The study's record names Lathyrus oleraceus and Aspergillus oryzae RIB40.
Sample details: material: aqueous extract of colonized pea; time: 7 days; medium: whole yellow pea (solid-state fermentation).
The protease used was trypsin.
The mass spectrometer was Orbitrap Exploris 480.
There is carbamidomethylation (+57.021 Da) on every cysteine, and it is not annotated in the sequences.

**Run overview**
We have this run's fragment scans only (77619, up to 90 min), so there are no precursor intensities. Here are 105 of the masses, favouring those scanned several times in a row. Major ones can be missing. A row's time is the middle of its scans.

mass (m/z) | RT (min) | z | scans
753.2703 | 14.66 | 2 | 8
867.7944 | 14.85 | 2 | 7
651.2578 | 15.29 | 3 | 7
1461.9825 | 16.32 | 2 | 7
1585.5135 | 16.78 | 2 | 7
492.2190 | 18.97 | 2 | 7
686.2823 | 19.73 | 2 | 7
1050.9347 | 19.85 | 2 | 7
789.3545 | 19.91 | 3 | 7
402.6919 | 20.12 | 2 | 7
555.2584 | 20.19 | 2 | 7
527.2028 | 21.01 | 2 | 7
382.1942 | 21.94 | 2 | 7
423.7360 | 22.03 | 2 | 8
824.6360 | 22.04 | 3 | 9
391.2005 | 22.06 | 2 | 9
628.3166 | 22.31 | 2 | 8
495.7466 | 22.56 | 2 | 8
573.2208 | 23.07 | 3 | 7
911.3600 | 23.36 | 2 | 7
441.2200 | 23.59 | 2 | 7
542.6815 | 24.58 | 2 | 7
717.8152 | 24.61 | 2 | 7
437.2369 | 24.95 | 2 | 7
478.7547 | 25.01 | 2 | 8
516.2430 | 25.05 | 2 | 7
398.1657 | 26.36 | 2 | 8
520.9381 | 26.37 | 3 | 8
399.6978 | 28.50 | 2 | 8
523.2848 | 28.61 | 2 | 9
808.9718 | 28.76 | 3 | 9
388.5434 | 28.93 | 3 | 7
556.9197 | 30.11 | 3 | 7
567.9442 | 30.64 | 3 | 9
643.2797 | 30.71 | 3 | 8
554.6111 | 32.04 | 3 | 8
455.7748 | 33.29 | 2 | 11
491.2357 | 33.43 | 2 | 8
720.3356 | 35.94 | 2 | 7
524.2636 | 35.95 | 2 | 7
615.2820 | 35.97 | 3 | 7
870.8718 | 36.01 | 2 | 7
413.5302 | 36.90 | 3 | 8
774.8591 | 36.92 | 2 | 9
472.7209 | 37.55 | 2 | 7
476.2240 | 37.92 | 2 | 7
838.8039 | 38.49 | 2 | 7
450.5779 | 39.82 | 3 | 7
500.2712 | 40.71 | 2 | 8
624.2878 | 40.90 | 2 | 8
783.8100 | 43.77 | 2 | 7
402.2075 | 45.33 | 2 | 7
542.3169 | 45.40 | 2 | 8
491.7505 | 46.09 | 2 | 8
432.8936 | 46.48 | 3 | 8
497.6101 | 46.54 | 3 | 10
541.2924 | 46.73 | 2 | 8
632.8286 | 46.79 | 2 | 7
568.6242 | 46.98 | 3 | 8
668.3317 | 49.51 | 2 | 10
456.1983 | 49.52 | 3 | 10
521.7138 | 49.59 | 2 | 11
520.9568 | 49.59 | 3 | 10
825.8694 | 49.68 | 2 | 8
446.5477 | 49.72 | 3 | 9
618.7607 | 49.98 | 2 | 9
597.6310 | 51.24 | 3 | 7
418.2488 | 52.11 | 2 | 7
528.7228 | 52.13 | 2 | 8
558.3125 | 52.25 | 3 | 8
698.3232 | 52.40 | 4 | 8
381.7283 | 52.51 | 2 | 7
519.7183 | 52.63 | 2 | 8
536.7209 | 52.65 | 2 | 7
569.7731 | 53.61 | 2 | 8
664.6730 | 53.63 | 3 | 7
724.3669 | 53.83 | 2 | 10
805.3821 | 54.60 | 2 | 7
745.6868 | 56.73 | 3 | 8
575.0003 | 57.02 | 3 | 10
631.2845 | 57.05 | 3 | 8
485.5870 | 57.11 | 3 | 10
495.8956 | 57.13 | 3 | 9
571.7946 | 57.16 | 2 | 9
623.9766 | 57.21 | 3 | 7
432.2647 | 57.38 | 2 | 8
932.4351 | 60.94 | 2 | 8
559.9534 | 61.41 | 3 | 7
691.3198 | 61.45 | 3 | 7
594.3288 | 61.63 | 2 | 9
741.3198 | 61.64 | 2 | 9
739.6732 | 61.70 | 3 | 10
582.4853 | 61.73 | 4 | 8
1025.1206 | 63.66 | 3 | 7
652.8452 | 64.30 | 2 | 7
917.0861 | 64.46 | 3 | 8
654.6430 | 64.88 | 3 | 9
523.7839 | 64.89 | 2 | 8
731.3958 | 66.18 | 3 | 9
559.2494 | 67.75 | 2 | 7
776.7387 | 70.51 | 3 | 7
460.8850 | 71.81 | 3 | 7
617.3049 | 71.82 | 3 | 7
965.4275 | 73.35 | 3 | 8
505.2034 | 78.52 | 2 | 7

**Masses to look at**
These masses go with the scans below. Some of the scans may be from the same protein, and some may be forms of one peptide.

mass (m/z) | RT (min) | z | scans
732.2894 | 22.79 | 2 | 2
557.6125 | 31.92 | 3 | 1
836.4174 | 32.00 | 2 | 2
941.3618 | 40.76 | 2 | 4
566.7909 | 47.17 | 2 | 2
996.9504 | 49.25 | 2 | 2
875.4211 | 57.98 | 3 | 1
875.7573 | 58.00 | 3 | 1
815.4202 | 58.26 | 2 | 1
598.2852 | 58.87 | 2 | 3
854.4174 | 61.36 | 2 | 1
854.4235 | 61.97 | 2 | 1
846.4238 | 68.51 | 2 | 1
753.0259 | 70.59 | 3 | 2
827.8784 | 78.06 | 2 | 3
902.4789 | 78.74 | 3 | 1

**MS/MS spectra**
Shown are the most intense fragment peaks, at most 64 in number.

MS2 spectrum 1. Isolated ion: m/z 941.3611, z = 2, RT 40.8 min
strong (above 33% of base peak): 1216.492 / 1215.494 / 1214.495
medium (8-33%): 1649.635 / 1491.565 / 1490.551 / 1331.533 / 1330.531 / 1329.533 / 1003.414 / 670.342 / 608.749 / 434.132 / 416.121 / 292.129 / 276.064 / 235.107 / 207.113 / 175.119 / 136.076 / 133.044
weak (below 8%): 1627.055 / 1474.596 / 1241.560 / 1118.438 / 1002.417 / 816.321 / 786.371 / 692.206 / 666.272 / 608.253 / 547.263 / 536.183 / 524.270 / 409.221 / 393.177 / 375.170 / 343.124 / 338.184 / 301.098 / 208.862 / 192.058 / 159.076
Suggested sequence: YAGTCDPDGCDFNAYR (0.99)
Source protein: Probable 1,4-beta-D-glucan cellobiohydrolase A (cbhA, Q2UBM3)
Fragment matches: 175.119 is y1, 338.184 is y2, 409.221 is y3, 670.342 is y5, 1002.417 is y8, 1214.495 is y10, 1329.533 is y11, 235.107 is b2, 292.129 is b3, 393.177 is b4, 375.170 is b4-H2O, 207.113 is a2, 434.132 is int. GTCD, 133.044 is Imm-C(cam), 136.076 is Imm-Y, 1330.531 is y11 iso1

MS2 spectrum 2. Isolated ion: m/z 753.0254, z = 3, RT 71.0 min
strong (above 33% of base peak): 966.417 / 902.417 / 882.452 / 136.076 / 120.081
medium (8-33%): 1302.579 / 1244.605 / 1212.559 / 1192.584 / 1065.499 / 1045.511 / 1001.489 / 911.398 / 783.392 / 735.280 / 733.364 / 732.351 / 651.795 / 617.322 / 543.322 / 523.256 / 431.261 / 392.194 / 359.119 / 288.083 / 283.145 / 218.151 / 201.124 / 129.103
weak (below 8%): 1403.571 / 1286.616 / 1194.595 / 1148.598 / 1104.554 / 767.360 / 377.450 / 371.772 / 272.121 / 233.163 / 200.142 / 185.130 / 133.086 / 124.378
Suggested sequence: LPCGLNGAVYFVSM[+15.9949]DADGGVAK (0.90)
Source protein: Probable 1,4-beta-D-glucan cellobiohydrolase A (cbhA, Q2UBM3)
Fragment matches: 218.151 is y2, 431.261 is y5, 617.322 is y7, 732.351 is y8, 966.417 is y10, 1065.499 is y11, 1212.559 is y12, 783.392 is b8, 882.452 is b9, 1045.511 is b10, 1192.584 is b11, 129.103 is y1-H2O, 201.124 is y2-NH3, 902.417 is y10-CH4SO, 1001.489 is y11-CH4SO, 359.119 is int. DADG, 120.081 is Imm-F, 136.076 is Imm-Y

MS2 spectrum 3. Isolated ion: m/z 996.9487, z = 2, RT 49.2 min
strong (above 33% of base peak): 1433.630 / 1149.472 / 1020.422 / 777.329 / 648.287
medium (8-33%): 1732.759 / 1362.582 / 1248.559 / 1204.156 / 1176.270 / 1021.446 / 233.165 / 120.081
Suggested sequence: FINGQANVEGWEPSDSDK (0.90)
Source protein: Probable 1,4-beta-D-glucan cellobiohydrolase A (cbhA, Q2UBM3)
Fragment matches: 648.287 is y6, 777.329 is y7, 1020.422 is y9, 1149.472 is y10, 1248.559 is y11, 1362.582 is y12, 1433.630 is y13, 1732.759 is y16, 233.165 is a2, 120.081 is Imm-F

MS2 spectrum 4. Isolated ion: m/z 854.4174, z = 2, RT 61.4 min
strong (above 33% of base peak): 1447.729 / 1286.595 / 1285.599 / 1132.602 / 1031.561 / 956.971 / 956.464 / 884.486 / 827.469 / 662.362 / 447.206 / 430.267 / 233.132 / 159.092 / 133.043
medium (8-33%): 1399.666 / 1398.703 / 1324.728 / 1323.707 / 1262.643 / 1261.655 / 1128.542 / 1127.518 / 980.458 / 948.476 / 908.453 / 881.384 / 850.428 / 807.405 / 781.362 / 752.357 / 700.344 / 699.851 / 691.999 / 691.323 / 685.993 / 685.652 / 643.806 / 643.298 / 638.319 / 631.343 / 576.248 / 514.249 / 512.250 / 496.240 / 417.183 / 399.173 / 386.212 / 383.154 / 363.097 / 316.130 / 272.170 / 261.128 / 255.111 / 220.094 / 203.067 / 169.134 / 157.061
Suggested sequence: M[+15.9949]IWETFGPVSNPSVK (0.90)
Source protein: chitinase (AO090020000231, Q2U4R7)
Fragment matches: 430.267 is y4, 631.343 is y6, 827.469 is y8, 884.486 is y9, 1031.561 is y10, 1132.602 is y11, 1261.655 is y12, 1447.729 is y13, 261.128 is b2, 447.206 is b3, 576.248 is b4, 881.384 is b7, 512.250 is b4-CH4SO, 233.132 is a2, 159.092 is Imm-W

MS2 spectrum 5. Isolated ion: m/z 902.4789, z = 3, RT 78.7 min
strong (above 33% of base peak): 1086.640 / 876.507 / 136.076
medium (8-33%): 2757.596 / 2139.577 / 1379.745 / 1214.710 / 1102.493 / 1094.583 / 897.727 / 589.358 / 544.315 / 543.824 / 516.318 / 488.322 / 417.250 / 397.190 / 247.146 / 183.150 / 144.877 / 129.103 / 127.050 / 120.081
Suggested sequence: VFLGVPGN[+0.9840]QGAAGTGYQPISTVSEIIK as its M+1 isotope (0.40) / VFLGVPGNQGAAGTGYQPISTVSEIIK as its M+2 isotope (0.35) / VFLGVPGNQ[+0.9840]GAAGTGYQPISTVSEIIK as its M+1 isotope (0.10)
Source protein: chitinase (AO090020000231, Q2U4R7)
Fragment matches (best match): 589.358 is y5, 876.507 is y8, 1086.640 is y10, 543.824 is y10^2, 1214.710 is y11, 247.146 is b2, 417.250 is b4, 516.318 is b5, 129.103 is y1-H2O, 488.322 is a5, 120.081 is Imm-F, 136.076 is Imm-Y

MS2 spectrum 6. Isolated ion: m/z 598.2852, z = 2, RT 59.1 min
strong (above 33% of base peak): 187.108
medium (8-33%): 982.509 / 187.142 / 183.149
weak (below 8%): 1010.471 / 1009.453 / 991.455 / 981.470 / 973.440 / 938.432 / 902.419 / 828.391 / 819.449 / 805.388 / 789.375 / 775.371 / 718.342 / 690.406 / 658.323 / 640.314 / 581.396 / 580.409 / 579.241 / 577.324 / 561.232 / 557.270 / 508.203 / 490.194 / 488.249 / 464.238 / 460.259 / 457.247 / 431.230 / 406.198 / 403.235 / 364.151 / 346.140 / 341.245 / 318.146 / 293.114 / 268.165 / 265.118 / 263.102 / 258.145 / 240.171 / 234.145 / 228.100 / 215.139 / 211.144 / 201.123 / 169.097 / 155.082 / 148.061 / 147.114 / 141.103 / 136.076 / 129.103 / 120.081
Suggested sequence: YGPIGSTFDAPA (0.90)
Source protein: Probable 1,4-beta-D-glucan cellobiohydrolase A (cbhA, Q2UBM3)
Fragment matches: 187.108 is y2, 258.145 is y3, 318.146 is b3, 431.230 is b4, 488.249 is b5, 938.432 is b9, 1009.453 is b10, 169.097 is y2-H2O, 557.270 is b6-H2O, 658.323 is b7-H2O, 805.388 is b8-H2O, 991.455 is b10-H2O, 403.235 is a4, 460.259 is a5, 981.470 is a10, 155.082 is int. GP, 183.149 is int. PI-CO, 211.144 is int. PI, 263.102 is int. FD, 268.165 is int. GPI, 346.140 is int. TFD-H2O, 364.151 is int. TFD, 120.081 is Imm-F, 136.076 is Imm-Y
Probably co-isolated: TIYELITESK (2+, m/z 598.82): 147.114 is y1, 215.139 is b2, 234.145 is y2, 464.238 is y4, 577.324 is y5, 690.406 is y6, 819.449 is y7, 982.509 is y8

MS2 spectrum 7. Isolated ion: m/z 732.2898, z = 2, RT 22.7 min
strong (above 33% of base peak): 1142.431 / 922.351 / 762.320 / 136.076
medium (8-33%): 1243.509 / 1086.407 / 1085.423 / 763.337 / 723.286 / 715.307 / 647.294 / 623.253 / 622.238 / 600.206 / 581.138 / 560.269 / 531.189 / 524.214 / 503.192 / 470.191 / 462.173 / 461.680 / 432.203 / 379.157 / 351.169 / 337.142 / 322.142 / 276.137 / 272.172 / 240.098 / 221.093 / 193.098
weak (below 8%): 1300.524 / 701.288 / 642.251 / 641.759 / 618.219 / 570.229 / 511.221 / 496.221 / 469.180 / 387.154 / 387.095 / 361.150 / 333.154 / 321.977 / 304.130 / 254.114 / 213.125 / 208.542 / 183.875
Suggested sequence: YGTGYCDSQCPR (0.99)
Source protein: Probable 1,4-beta-D-glucan cellobiohydrolase A (cbhA, Q2UBM3)
Fragment matches: 272.172 is y2, 432.203 is y3, 560.269 is y4, 647.294 is y5, 762.320 is y6, 922.351 is y7, 461.680 is y7^2, 1085.423 is y8, 1142.431 is y9, 622.238 is y10^2, 1300.524 is y11, 221.093 is b2, 322.142 is b3, 379.157 is b4, 641.759 is y11-H2O^2, 642.251 is y11-NH3^2, 304.130 is b3-H2O, 361.150 is b4-H2O, 524.214 is b5-H2O, 193.098 is a2, 351.169 is a4, 723.286 is precursor-H2O^2, 136.076 is Imm-Y

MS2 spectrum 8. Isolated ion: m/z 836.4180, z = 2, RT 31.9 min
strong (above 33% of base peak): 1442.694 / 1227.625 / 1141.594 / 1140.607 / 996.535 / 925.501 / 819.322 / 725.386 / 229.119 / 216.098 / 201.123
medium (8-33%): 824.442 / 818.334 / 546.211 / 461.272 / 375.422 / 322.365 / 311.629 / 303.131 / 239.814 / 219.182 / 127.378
Suggested sequence: VESQSGSATVTYSNIK as its M+1 isotope (0.99)
Source protein: Probable 1,4-beta-D-glucan cellobiohydrolase A (cbhA, Q2UBM3)
Fragment matches: 461.272 is y4, 725.386 is y6, 824.442 is y7, 925.501 is y8, 996.535 is y9, 1227.625 is y12, 229.119 is b2, 201.123 is a2, 216.098 is int. SQ, 303.131 is int. SQS

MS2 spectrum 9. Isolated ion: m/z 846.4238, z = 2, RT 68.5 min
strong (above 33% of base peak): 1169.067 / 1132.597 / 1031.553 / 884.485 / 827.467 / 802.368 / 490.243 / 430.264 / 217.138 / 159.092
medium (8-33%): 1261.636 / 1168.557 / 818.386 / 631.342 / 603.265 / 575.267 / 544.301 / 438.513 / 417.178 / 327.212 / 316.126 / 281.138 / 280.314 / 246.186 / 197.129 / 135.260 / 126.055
Relative to scan 4, the neutral mass is about 15.99 Da lighter. The peaks in common include that scan's y4, y6, y8, y9, y10, y11 and y12.
Suggested sequence: MIWETFGPVSNPSVK (0.99)
Source protein: chitinase (AO090020000231, Q2U4R7)
Fragment matches: 246.186 is y2, 430.264 is y4, 544.301 is y5, 631.342 is y6, 827.467 is y8, 884.485 is y9, 1031.553 is y10, 1132.597 is y11, 1261.636 is y12, 217.138 is a2, 197.129 is int. PV, 417.178 is int. WET, 159.092 is Imm-W

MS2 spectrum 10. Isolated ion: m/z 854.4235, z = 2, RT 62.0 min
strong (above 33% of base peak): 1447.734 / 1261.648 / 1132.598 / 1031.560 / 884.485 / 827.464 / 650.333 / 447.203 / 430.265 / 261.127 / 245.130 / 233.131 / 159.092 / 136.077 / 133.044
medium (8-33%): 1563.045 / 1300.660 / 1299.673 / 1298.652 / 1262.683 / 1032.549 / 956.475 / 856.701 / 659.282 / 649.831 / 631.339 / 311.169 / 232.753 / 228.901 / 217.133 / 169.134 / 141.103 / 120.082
Same precursor as scan 4. Shared peaks include that scan's y4, y6, y8, y9, y10, y11, y12 and y13.
Suggested sequence: M[+15.9949]IWETFGPVSNPSVK (0.99)
Source protein: chitinase (AO090020000231, Q2U4R7)
Fragment matches: 430.265 is y4, 631.339 is y6, 827.464 is y8, 884.485 is y9, 1031.560 is y10, 1132.598 is y11, 1261.648 is y12, 1447.734 is y13, 261.127 is b2, 447.203 is b3, 659.282 is b5-H2O, 233.131 is a2, 120.082 is Imm-F, 159.092 is Imm-W

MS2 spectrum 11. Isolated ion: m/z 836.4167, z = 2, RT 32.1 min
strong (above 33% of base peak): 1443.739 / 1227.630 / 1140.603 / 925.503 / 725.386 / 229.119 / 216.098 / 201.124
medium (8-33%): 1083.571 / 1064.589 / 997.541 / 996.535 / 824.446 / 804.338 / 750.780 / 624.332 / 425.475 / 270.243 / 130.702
Suggested sequence: VESQSGSATVTYSNIK as its M+1 isotope (0.99)
Source protein: Probable 1,4-beta-D-glucan cellobiohydrolase A (cbhA, Q2UBM3)
Fragment matches: 624.332 is y5, 725.386 is y6, 824.446 is y7, 925.503 is y8, 996.535 is y9, 1083.571 is y10, 1140.603 is y11, 1227.630 is y12, 229.119 is b2, 201.124 is a2, 216.098 is int. SQ, 997.541 is y9 iso1

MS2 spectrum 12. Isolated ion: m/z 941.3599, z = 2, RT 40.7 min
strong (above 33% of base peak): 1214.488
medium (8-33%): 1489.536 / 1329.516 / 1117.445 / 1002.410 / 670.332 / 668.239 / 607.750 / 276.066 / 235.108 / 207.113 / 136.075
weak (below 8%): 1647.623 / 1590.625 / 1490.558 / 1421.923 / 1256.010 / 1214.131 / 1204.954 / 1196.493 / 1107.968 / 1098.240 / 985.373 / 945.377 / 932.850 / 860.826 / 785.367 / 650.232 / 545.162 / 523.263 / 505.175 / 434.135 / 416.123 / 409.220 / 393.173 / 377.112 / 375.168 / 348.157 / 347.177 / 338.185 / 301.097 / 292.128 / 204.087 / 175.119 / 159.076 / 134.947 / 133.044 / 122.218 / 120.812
Same precursor as scan 1 and at about the same time. The peaks in common include scan 1's b4, y1, y2, y3, y5, y8, y10 and y11.
Suggested sequence: YAGTCDPDGCDFNAYR (0.99)
Source protein: Probable 1,4-beta-D-glucan cellobiohydrolase A (cbhA, Q2UBM3)
Fragment matches: 175.119 is y1, 338.185 is y2, 409.220 is y3, 523.263 is y4, 670.332 is y5, 785.367 is y6, 945.377 is y7, 1002.410 is y8, 1117.445 is y9, 1214.488 is y10, 607.750 is y10^2, 1329.516 is y11, 1489.536 is y12, 1590.625 is y13, 1647.623 is y14, 235.108 is b2, 292.128 is b3, 393.173 is b4, 668.239 is b6, 985.373 is y8-NH3, 1196.493 is y10-H2O, 375.168 is b4-H2O, 650.232 is b6-H2O, 207.113 is a2, 932.850 is precursor-NH3^2, 159.076 is int. GT, 276.066 is int. CD, 377.112 is int. TCD, 434.135 is int. GTCD, 133.044 is Imm-C(cam), 136.075 is Imm-Y

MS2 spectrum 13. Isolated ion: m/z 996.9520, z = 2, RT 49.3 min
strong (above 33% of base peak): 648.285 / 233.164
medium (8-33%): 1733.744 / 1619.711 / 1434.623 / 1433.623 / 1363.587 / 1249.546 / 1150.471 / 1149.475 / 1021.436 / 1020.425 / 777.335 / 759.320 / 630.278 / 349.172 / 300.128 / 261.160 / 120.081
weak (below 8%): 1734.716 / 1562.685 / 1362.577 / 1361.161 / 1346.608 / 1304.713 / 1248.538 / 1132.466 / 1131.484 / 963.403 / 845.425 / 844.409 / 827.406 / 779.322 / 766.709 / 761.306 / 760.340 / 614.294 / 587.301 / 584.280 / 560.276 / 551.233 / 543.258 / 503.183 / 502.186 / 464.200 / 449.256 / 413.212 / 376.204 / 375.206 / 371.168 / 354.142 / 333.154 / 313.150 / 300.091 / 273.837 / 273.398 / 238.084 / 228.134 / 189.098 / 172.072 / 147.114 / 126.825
Same precursor as scan 3 and at about the same time. Shared peaks include that scan's y6, y7, y9, y10, y11, y12 and y13.
Suggested sequence: FINGQANVEGWEPSDSDK (0.99)
Source protein: Probable 1,4-beta-D-glucan cellobiohydrolase A (cbhA, Q2UBM3)
Fragment matches: 147.114 is y1, 349.172 is y3, 464.200 is y4, 551.233 is y5, 648.285 is y6, 777.335 is y7, 963.403 is y8, 1020.425 is y9, 1149.475 is y10, 1248.538 is y11, 1362.577 is y12, 1433.623 is y13, 261.160 is b2, 375.206 is b3, 560.276 is b5, 630.278 is y6-H2O, 759.320 is y7-H2O, 543.258 is b5-NH3, 614.294 is b6-NH3, 827.406 is b8-NH3, 233.164 is a2, 172.072 is int. NG, 228.134 is int. IN, 371.168 is int. NGQA, 413.212 is int. INGQ, 120.081 is Imm-F, 1021.436 is y9 iso1, 1150.471 is y10 iso1

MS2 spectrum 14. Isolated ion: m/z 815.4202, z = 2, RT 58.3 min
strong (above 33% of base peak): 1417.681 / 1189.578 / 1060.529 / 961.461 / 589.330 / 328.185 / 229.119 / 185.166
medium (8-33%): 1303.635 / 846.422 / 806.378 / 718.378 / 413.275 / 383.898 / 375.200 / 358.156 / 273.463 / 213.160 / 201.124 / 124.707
Suggested sequence: VLDLEVDQETLAER (0.99)
Source protein: dihydroxy-acid dehydratase (AO090023000127, Q2UIB0)
Fragment matches: 375.200 is y3, 589.330 is y5, 718.378 is y6, 846.422 is y7, 961.461 is y8, 1060.529 is y9, 1189.578 is y10, 1417.681 is y12, 213.160 is b2, 328.185 is b3, 185.166 is a2, 201.124 is int. LD-CO, 229.119 is int. LD

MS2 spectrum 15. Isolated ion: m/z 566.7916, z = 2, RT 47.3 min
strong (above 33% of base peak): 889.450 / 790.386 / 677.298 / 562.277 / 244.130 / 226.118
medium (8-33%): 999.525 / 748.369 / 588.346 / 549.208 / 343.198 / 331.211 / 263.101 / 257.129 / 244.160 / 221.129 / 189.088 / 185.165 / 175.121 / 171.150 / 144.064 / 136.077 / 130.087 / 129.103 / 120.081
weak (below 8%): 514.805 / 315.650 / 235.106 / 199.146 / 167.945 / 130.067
Suggested sequence: GSVVLDSNWR (0.99)
Source protein: Probable 1,4-beta-D-glucan cellobiohydrolase A (cbhA, Q2UBM3)
Fragment matches: 175.121 is y1, 562.277 is y4, 677.298 is y5, 790.386 is y6, 889.450 is y7, 244.130 is b3, 343.198 is b4, 226.118 is b3-H2O, 171.150 is int. VV-CO, 199.146 is int. VV

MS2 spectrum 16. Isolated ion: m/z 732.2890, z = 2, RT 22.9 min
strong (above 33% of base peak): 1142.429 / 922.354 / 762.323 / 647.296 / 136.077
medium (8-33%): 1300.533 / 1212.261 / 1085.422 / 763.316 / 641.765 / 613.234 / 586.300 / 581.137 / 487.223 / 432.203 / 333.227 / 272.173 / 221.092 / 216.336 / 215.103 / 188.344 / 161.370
The same precursor as scan 7 and at about the same time. The peaks in common include scan 7's b2, y2, y3, y5, y6, y7, y8 and y9.
Suggested sequence: YGTGYCDSQCPR (0.99)
Source protein: Probable 1,4-beta-D-glucan cellobiohydrolase A (cbhA, Q2UBM3)
Fragment matches: 272.173 is y2, 432.203 is y3, 647.296 is y5, 762.323 is y6, 922.354 is y7, 1085.422 is y8, 1142.429 is y9, 221.092 is b2, 613.234 is y10-H2O^2, 136.077 is Imm-Y

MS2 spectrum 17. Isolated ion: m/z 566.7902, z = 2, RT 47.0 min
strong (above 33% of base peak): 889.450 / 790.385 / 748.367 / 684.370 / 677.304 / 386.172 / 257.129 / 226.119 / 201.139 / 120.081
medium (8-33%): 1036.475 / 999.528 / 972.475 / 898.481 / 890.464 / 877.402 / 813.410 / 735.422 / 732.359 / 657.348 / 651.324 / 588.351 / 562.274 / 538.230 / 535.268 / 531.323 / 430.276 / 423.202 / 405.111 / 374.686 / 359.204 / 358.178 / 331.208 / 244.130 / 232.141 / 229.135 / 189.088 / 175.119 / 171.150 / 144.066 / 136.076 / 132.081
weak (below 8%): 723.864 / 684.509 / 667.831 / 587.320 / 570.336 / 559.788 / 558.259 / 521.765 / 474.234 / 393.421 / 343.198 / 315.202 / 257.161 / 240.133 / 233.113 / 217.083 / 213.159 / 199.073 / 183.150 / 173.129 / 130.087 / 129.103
The same precursor as scan 15 and at about the same time. Shared peaks include that scan's b3, b4, y1, y4, y5, y6 and y7.
Suggested sequence: GSVVLDSNWR (0.99)
Source protein: Probable 1,4-beta-D-glucan cellobiohydrolase A (cbhA, Q2UBM3)
Fragment matches: 175.119 is y1, 562.274 is y4, 677.304 is y5, 790.385 is y6, 889.450 is y7, 244.130 is b3, 343.198 is b4, 226.119 is b3-H2O, 315.202 is a4
Probably co-isolated: DTETDHTYFGTVVGR (3+, m/z 566.60): 217.083 is b2, 232.141 is y2, 331.208 is y3, 430.276 is y4, 531.323 is y5, 588.351 is y6, 898.481 is y8, 999.528 is y9

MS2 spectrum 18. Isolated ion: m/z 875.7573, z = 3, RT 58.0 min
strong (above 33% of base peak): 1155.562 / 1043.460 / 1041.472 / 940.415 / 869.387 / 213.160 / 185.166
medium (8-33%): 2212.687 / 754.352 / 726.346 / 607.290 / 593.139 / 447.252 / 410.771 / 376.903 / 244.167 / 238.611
Suggested sequence: VIANAASNVDGVTGNSITADFCTAQK as its M+1 isotope (0.70) / VIANAASN[+0.9840]VDGVTGNSITADFCTAQK (0.05) / VIAN[+0.9840]AASNVDGVTGNSITADFCTAQK (0.05) / VIANAASNVDGVTGN[+0.9840]SITADFCTAQK (0.05)
Source protein: Probable 1,4-beta-D-glucan cellobiohydrolase A (cbhA, Q2UBM3)
Fragment matches (best match): 447.252 is y4, 607.290 is y5, 754.352 is y6, 869.387 is y7, 940.415 is y8, 1041.472 is y9, 213.160 is b2, 185.166 is a2

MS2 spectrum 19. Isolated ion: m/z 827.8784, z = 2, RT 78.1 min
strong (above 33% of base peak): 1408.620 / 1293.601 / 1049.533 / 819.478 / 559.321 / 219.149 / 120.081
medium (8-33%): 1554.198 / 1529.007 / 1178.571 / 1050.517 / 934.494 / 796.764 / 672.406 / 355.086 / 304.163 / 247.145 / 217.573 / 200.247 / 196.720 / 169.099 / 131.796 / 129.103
Suggested sequence: VFDDEDDFIAALER (0.99)
Source protein: dihydroxy-acid dehydratase (AO090023000127, Q2UIB0)
Fragment matches: 304.163 is y2, 559.321 is y5, 672.406 is y6, 819.478 is y7, 934.494 is y8, 1049.533 is y9, 1178.571 is y10, 1293.601 is y11, 1408.620 is y12, 247.145 is b2, 219.149 is a2, 120.081 is Imm-F

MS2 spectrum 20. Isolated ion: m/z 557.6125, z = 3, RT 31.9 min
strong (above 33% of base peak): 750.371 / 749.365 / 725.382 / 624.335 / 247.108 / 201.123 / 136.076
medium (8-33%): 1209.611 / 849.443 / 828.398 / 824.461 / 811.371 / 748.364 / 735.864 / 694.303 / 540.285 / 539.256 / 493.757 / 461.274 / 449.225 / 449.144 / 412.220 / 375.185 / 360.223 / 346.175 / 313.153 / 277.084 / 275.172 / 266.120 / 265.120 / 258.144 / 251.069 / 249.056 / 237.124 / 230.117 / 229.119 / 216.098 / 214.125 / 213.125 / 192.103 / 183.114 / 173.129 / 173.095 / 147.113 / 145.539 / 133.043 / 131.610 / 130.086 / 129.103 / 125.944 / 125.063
Suggested sequence: VESQSGSATVTYSNIK (0.90)
Source protein: Probable 1,4-beta-D-glucan cellobiohydrolase A (cbhA, Q2UBM3)
Fragment matches: 147.113 is y1, 461.274 is y4, 624.335 is y5, 725.382 is y6, 824.461 is y7, 229.119 is b2, 129.103 is y1-H2O, 130.086 is y1-NH3, 1209.611 is y12-H2O, 201.123 is a2, 216.098 is int. GSA, 136.076 is Imm-Y

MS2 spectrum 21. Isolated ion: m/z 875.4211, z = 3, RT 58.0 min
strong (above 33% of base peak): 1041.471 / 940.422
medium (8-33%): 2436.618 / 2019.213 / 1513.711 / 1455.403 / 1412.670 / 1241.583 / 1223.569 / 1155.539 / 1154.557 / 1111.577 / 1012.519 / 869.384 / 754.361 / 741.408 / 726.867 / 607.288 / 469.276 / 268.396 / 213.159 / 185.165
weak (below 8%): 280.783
Suggested sequence: VIANAASNVDGVTGNSITADFCTAQK (0.90)
Source protein: Probable 1,4-beta-D-glucan cellobiohydrolase A (cbhA, Q2UBM3)
Fragment matches: 607.288 is y5, 754.361 is y6, 869.384 is y7, 940.422 is y8, 1041.471 is y9, 1154.557 is y10, 1241.583 is y11, 1412.670 is y13, 1513.711 is y14, 213.159 is b2, 469.276 is b5, 1012.519 is b11, 1111.577 is b12, 1223.569 is y11-H2O, 185.165 is a2

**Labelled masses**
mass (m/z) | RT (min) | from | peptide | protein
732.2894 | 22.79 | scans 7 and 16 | YGTGYCDSQCPR | cbhA
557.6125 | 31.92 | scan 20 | VESQSGSATVTYSNIK | cbhA
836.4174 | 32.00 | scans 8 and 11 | VESQSGSATVTYSNIK as its M+1 isotope | cbhA
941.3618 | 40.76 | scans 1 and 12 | YAGTCDPDGCDFNAYR | cbhA
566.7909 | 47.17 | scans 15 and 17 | GSVVLDSNWR | cbhA
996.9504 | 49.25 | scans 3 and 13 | FINGQANVEGWEPSDSDK | cbhA
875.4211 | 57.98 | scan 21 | VIANAASNVDGVTGNSITADFCTAQK | cbhA
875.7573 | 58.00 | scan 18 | VIANAASNVDGVTGNSITADFCTAQK as its M+1 isotope (uncertain) | cbhA
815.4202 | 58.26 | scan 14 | VLDLEVDQETLAER | dihydroxy-acid dehydratase (Q2UIB0)
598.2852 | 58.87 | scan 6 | YGPIGSTFDAPA | cbhA
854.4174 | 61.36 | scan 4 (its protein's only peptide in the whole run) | M[+15.9949]IWETFGPVSNPSVK | chitinase (Q2U4R7) (rests on one peptide)
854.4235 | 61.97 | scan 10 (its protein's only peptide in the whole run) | M[+15.9949]IWETFGPVSNPSVK | chitinase (Q2U4R7) (rests on one peptide)
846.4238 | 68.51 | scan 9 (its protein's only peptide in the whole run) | MIWETFGPVSNPSVK | chitinase (Q2U4R7) (rests on one peptide)
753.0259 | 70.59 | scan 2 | LPCGLNGAVYFVSM[+15.9949]DADGGVAK | cbhA
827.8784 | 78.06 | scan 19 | VFDDEDDFIAALER | dihydroxy-acid dehydratase (Q2UIB0)
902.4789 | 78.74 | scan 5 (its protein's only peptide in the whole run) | VFLGVPGN[+0.9840]QGAAGTGYQPISTVSEIIK as its M+1 isotope (uncertain) | chitinase (Q2U4R7) (rests on one peptide)

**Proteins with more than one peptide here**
- Scans 1, 2, 3, 6, 7, 8, 11, 12, 13, 15, 16, 17, 18, 20 and 21: 8 peptides of Probable 1,4-beta-D-glucan cellobiohydrolase A (cbhA, Q2UBM3). These scans cover residues 47-56, 151-172, 182-193, 197-214, 267-282, 331-356 and 428-455 of its 455 residues.
- Scans 4, 5, 9 and 10: 2 peptides of chitinase (AO090020000231, Q2U4R7). These scans cover residues 136-150 and 263-289 of its 450 residues.
- Scans 14 and 19: 2 peptides of dihydroxy-acid dehydratase (AO090023000127, Q2UIB0). These scans cover residues 455-468 and 558-571 of its 615 residues.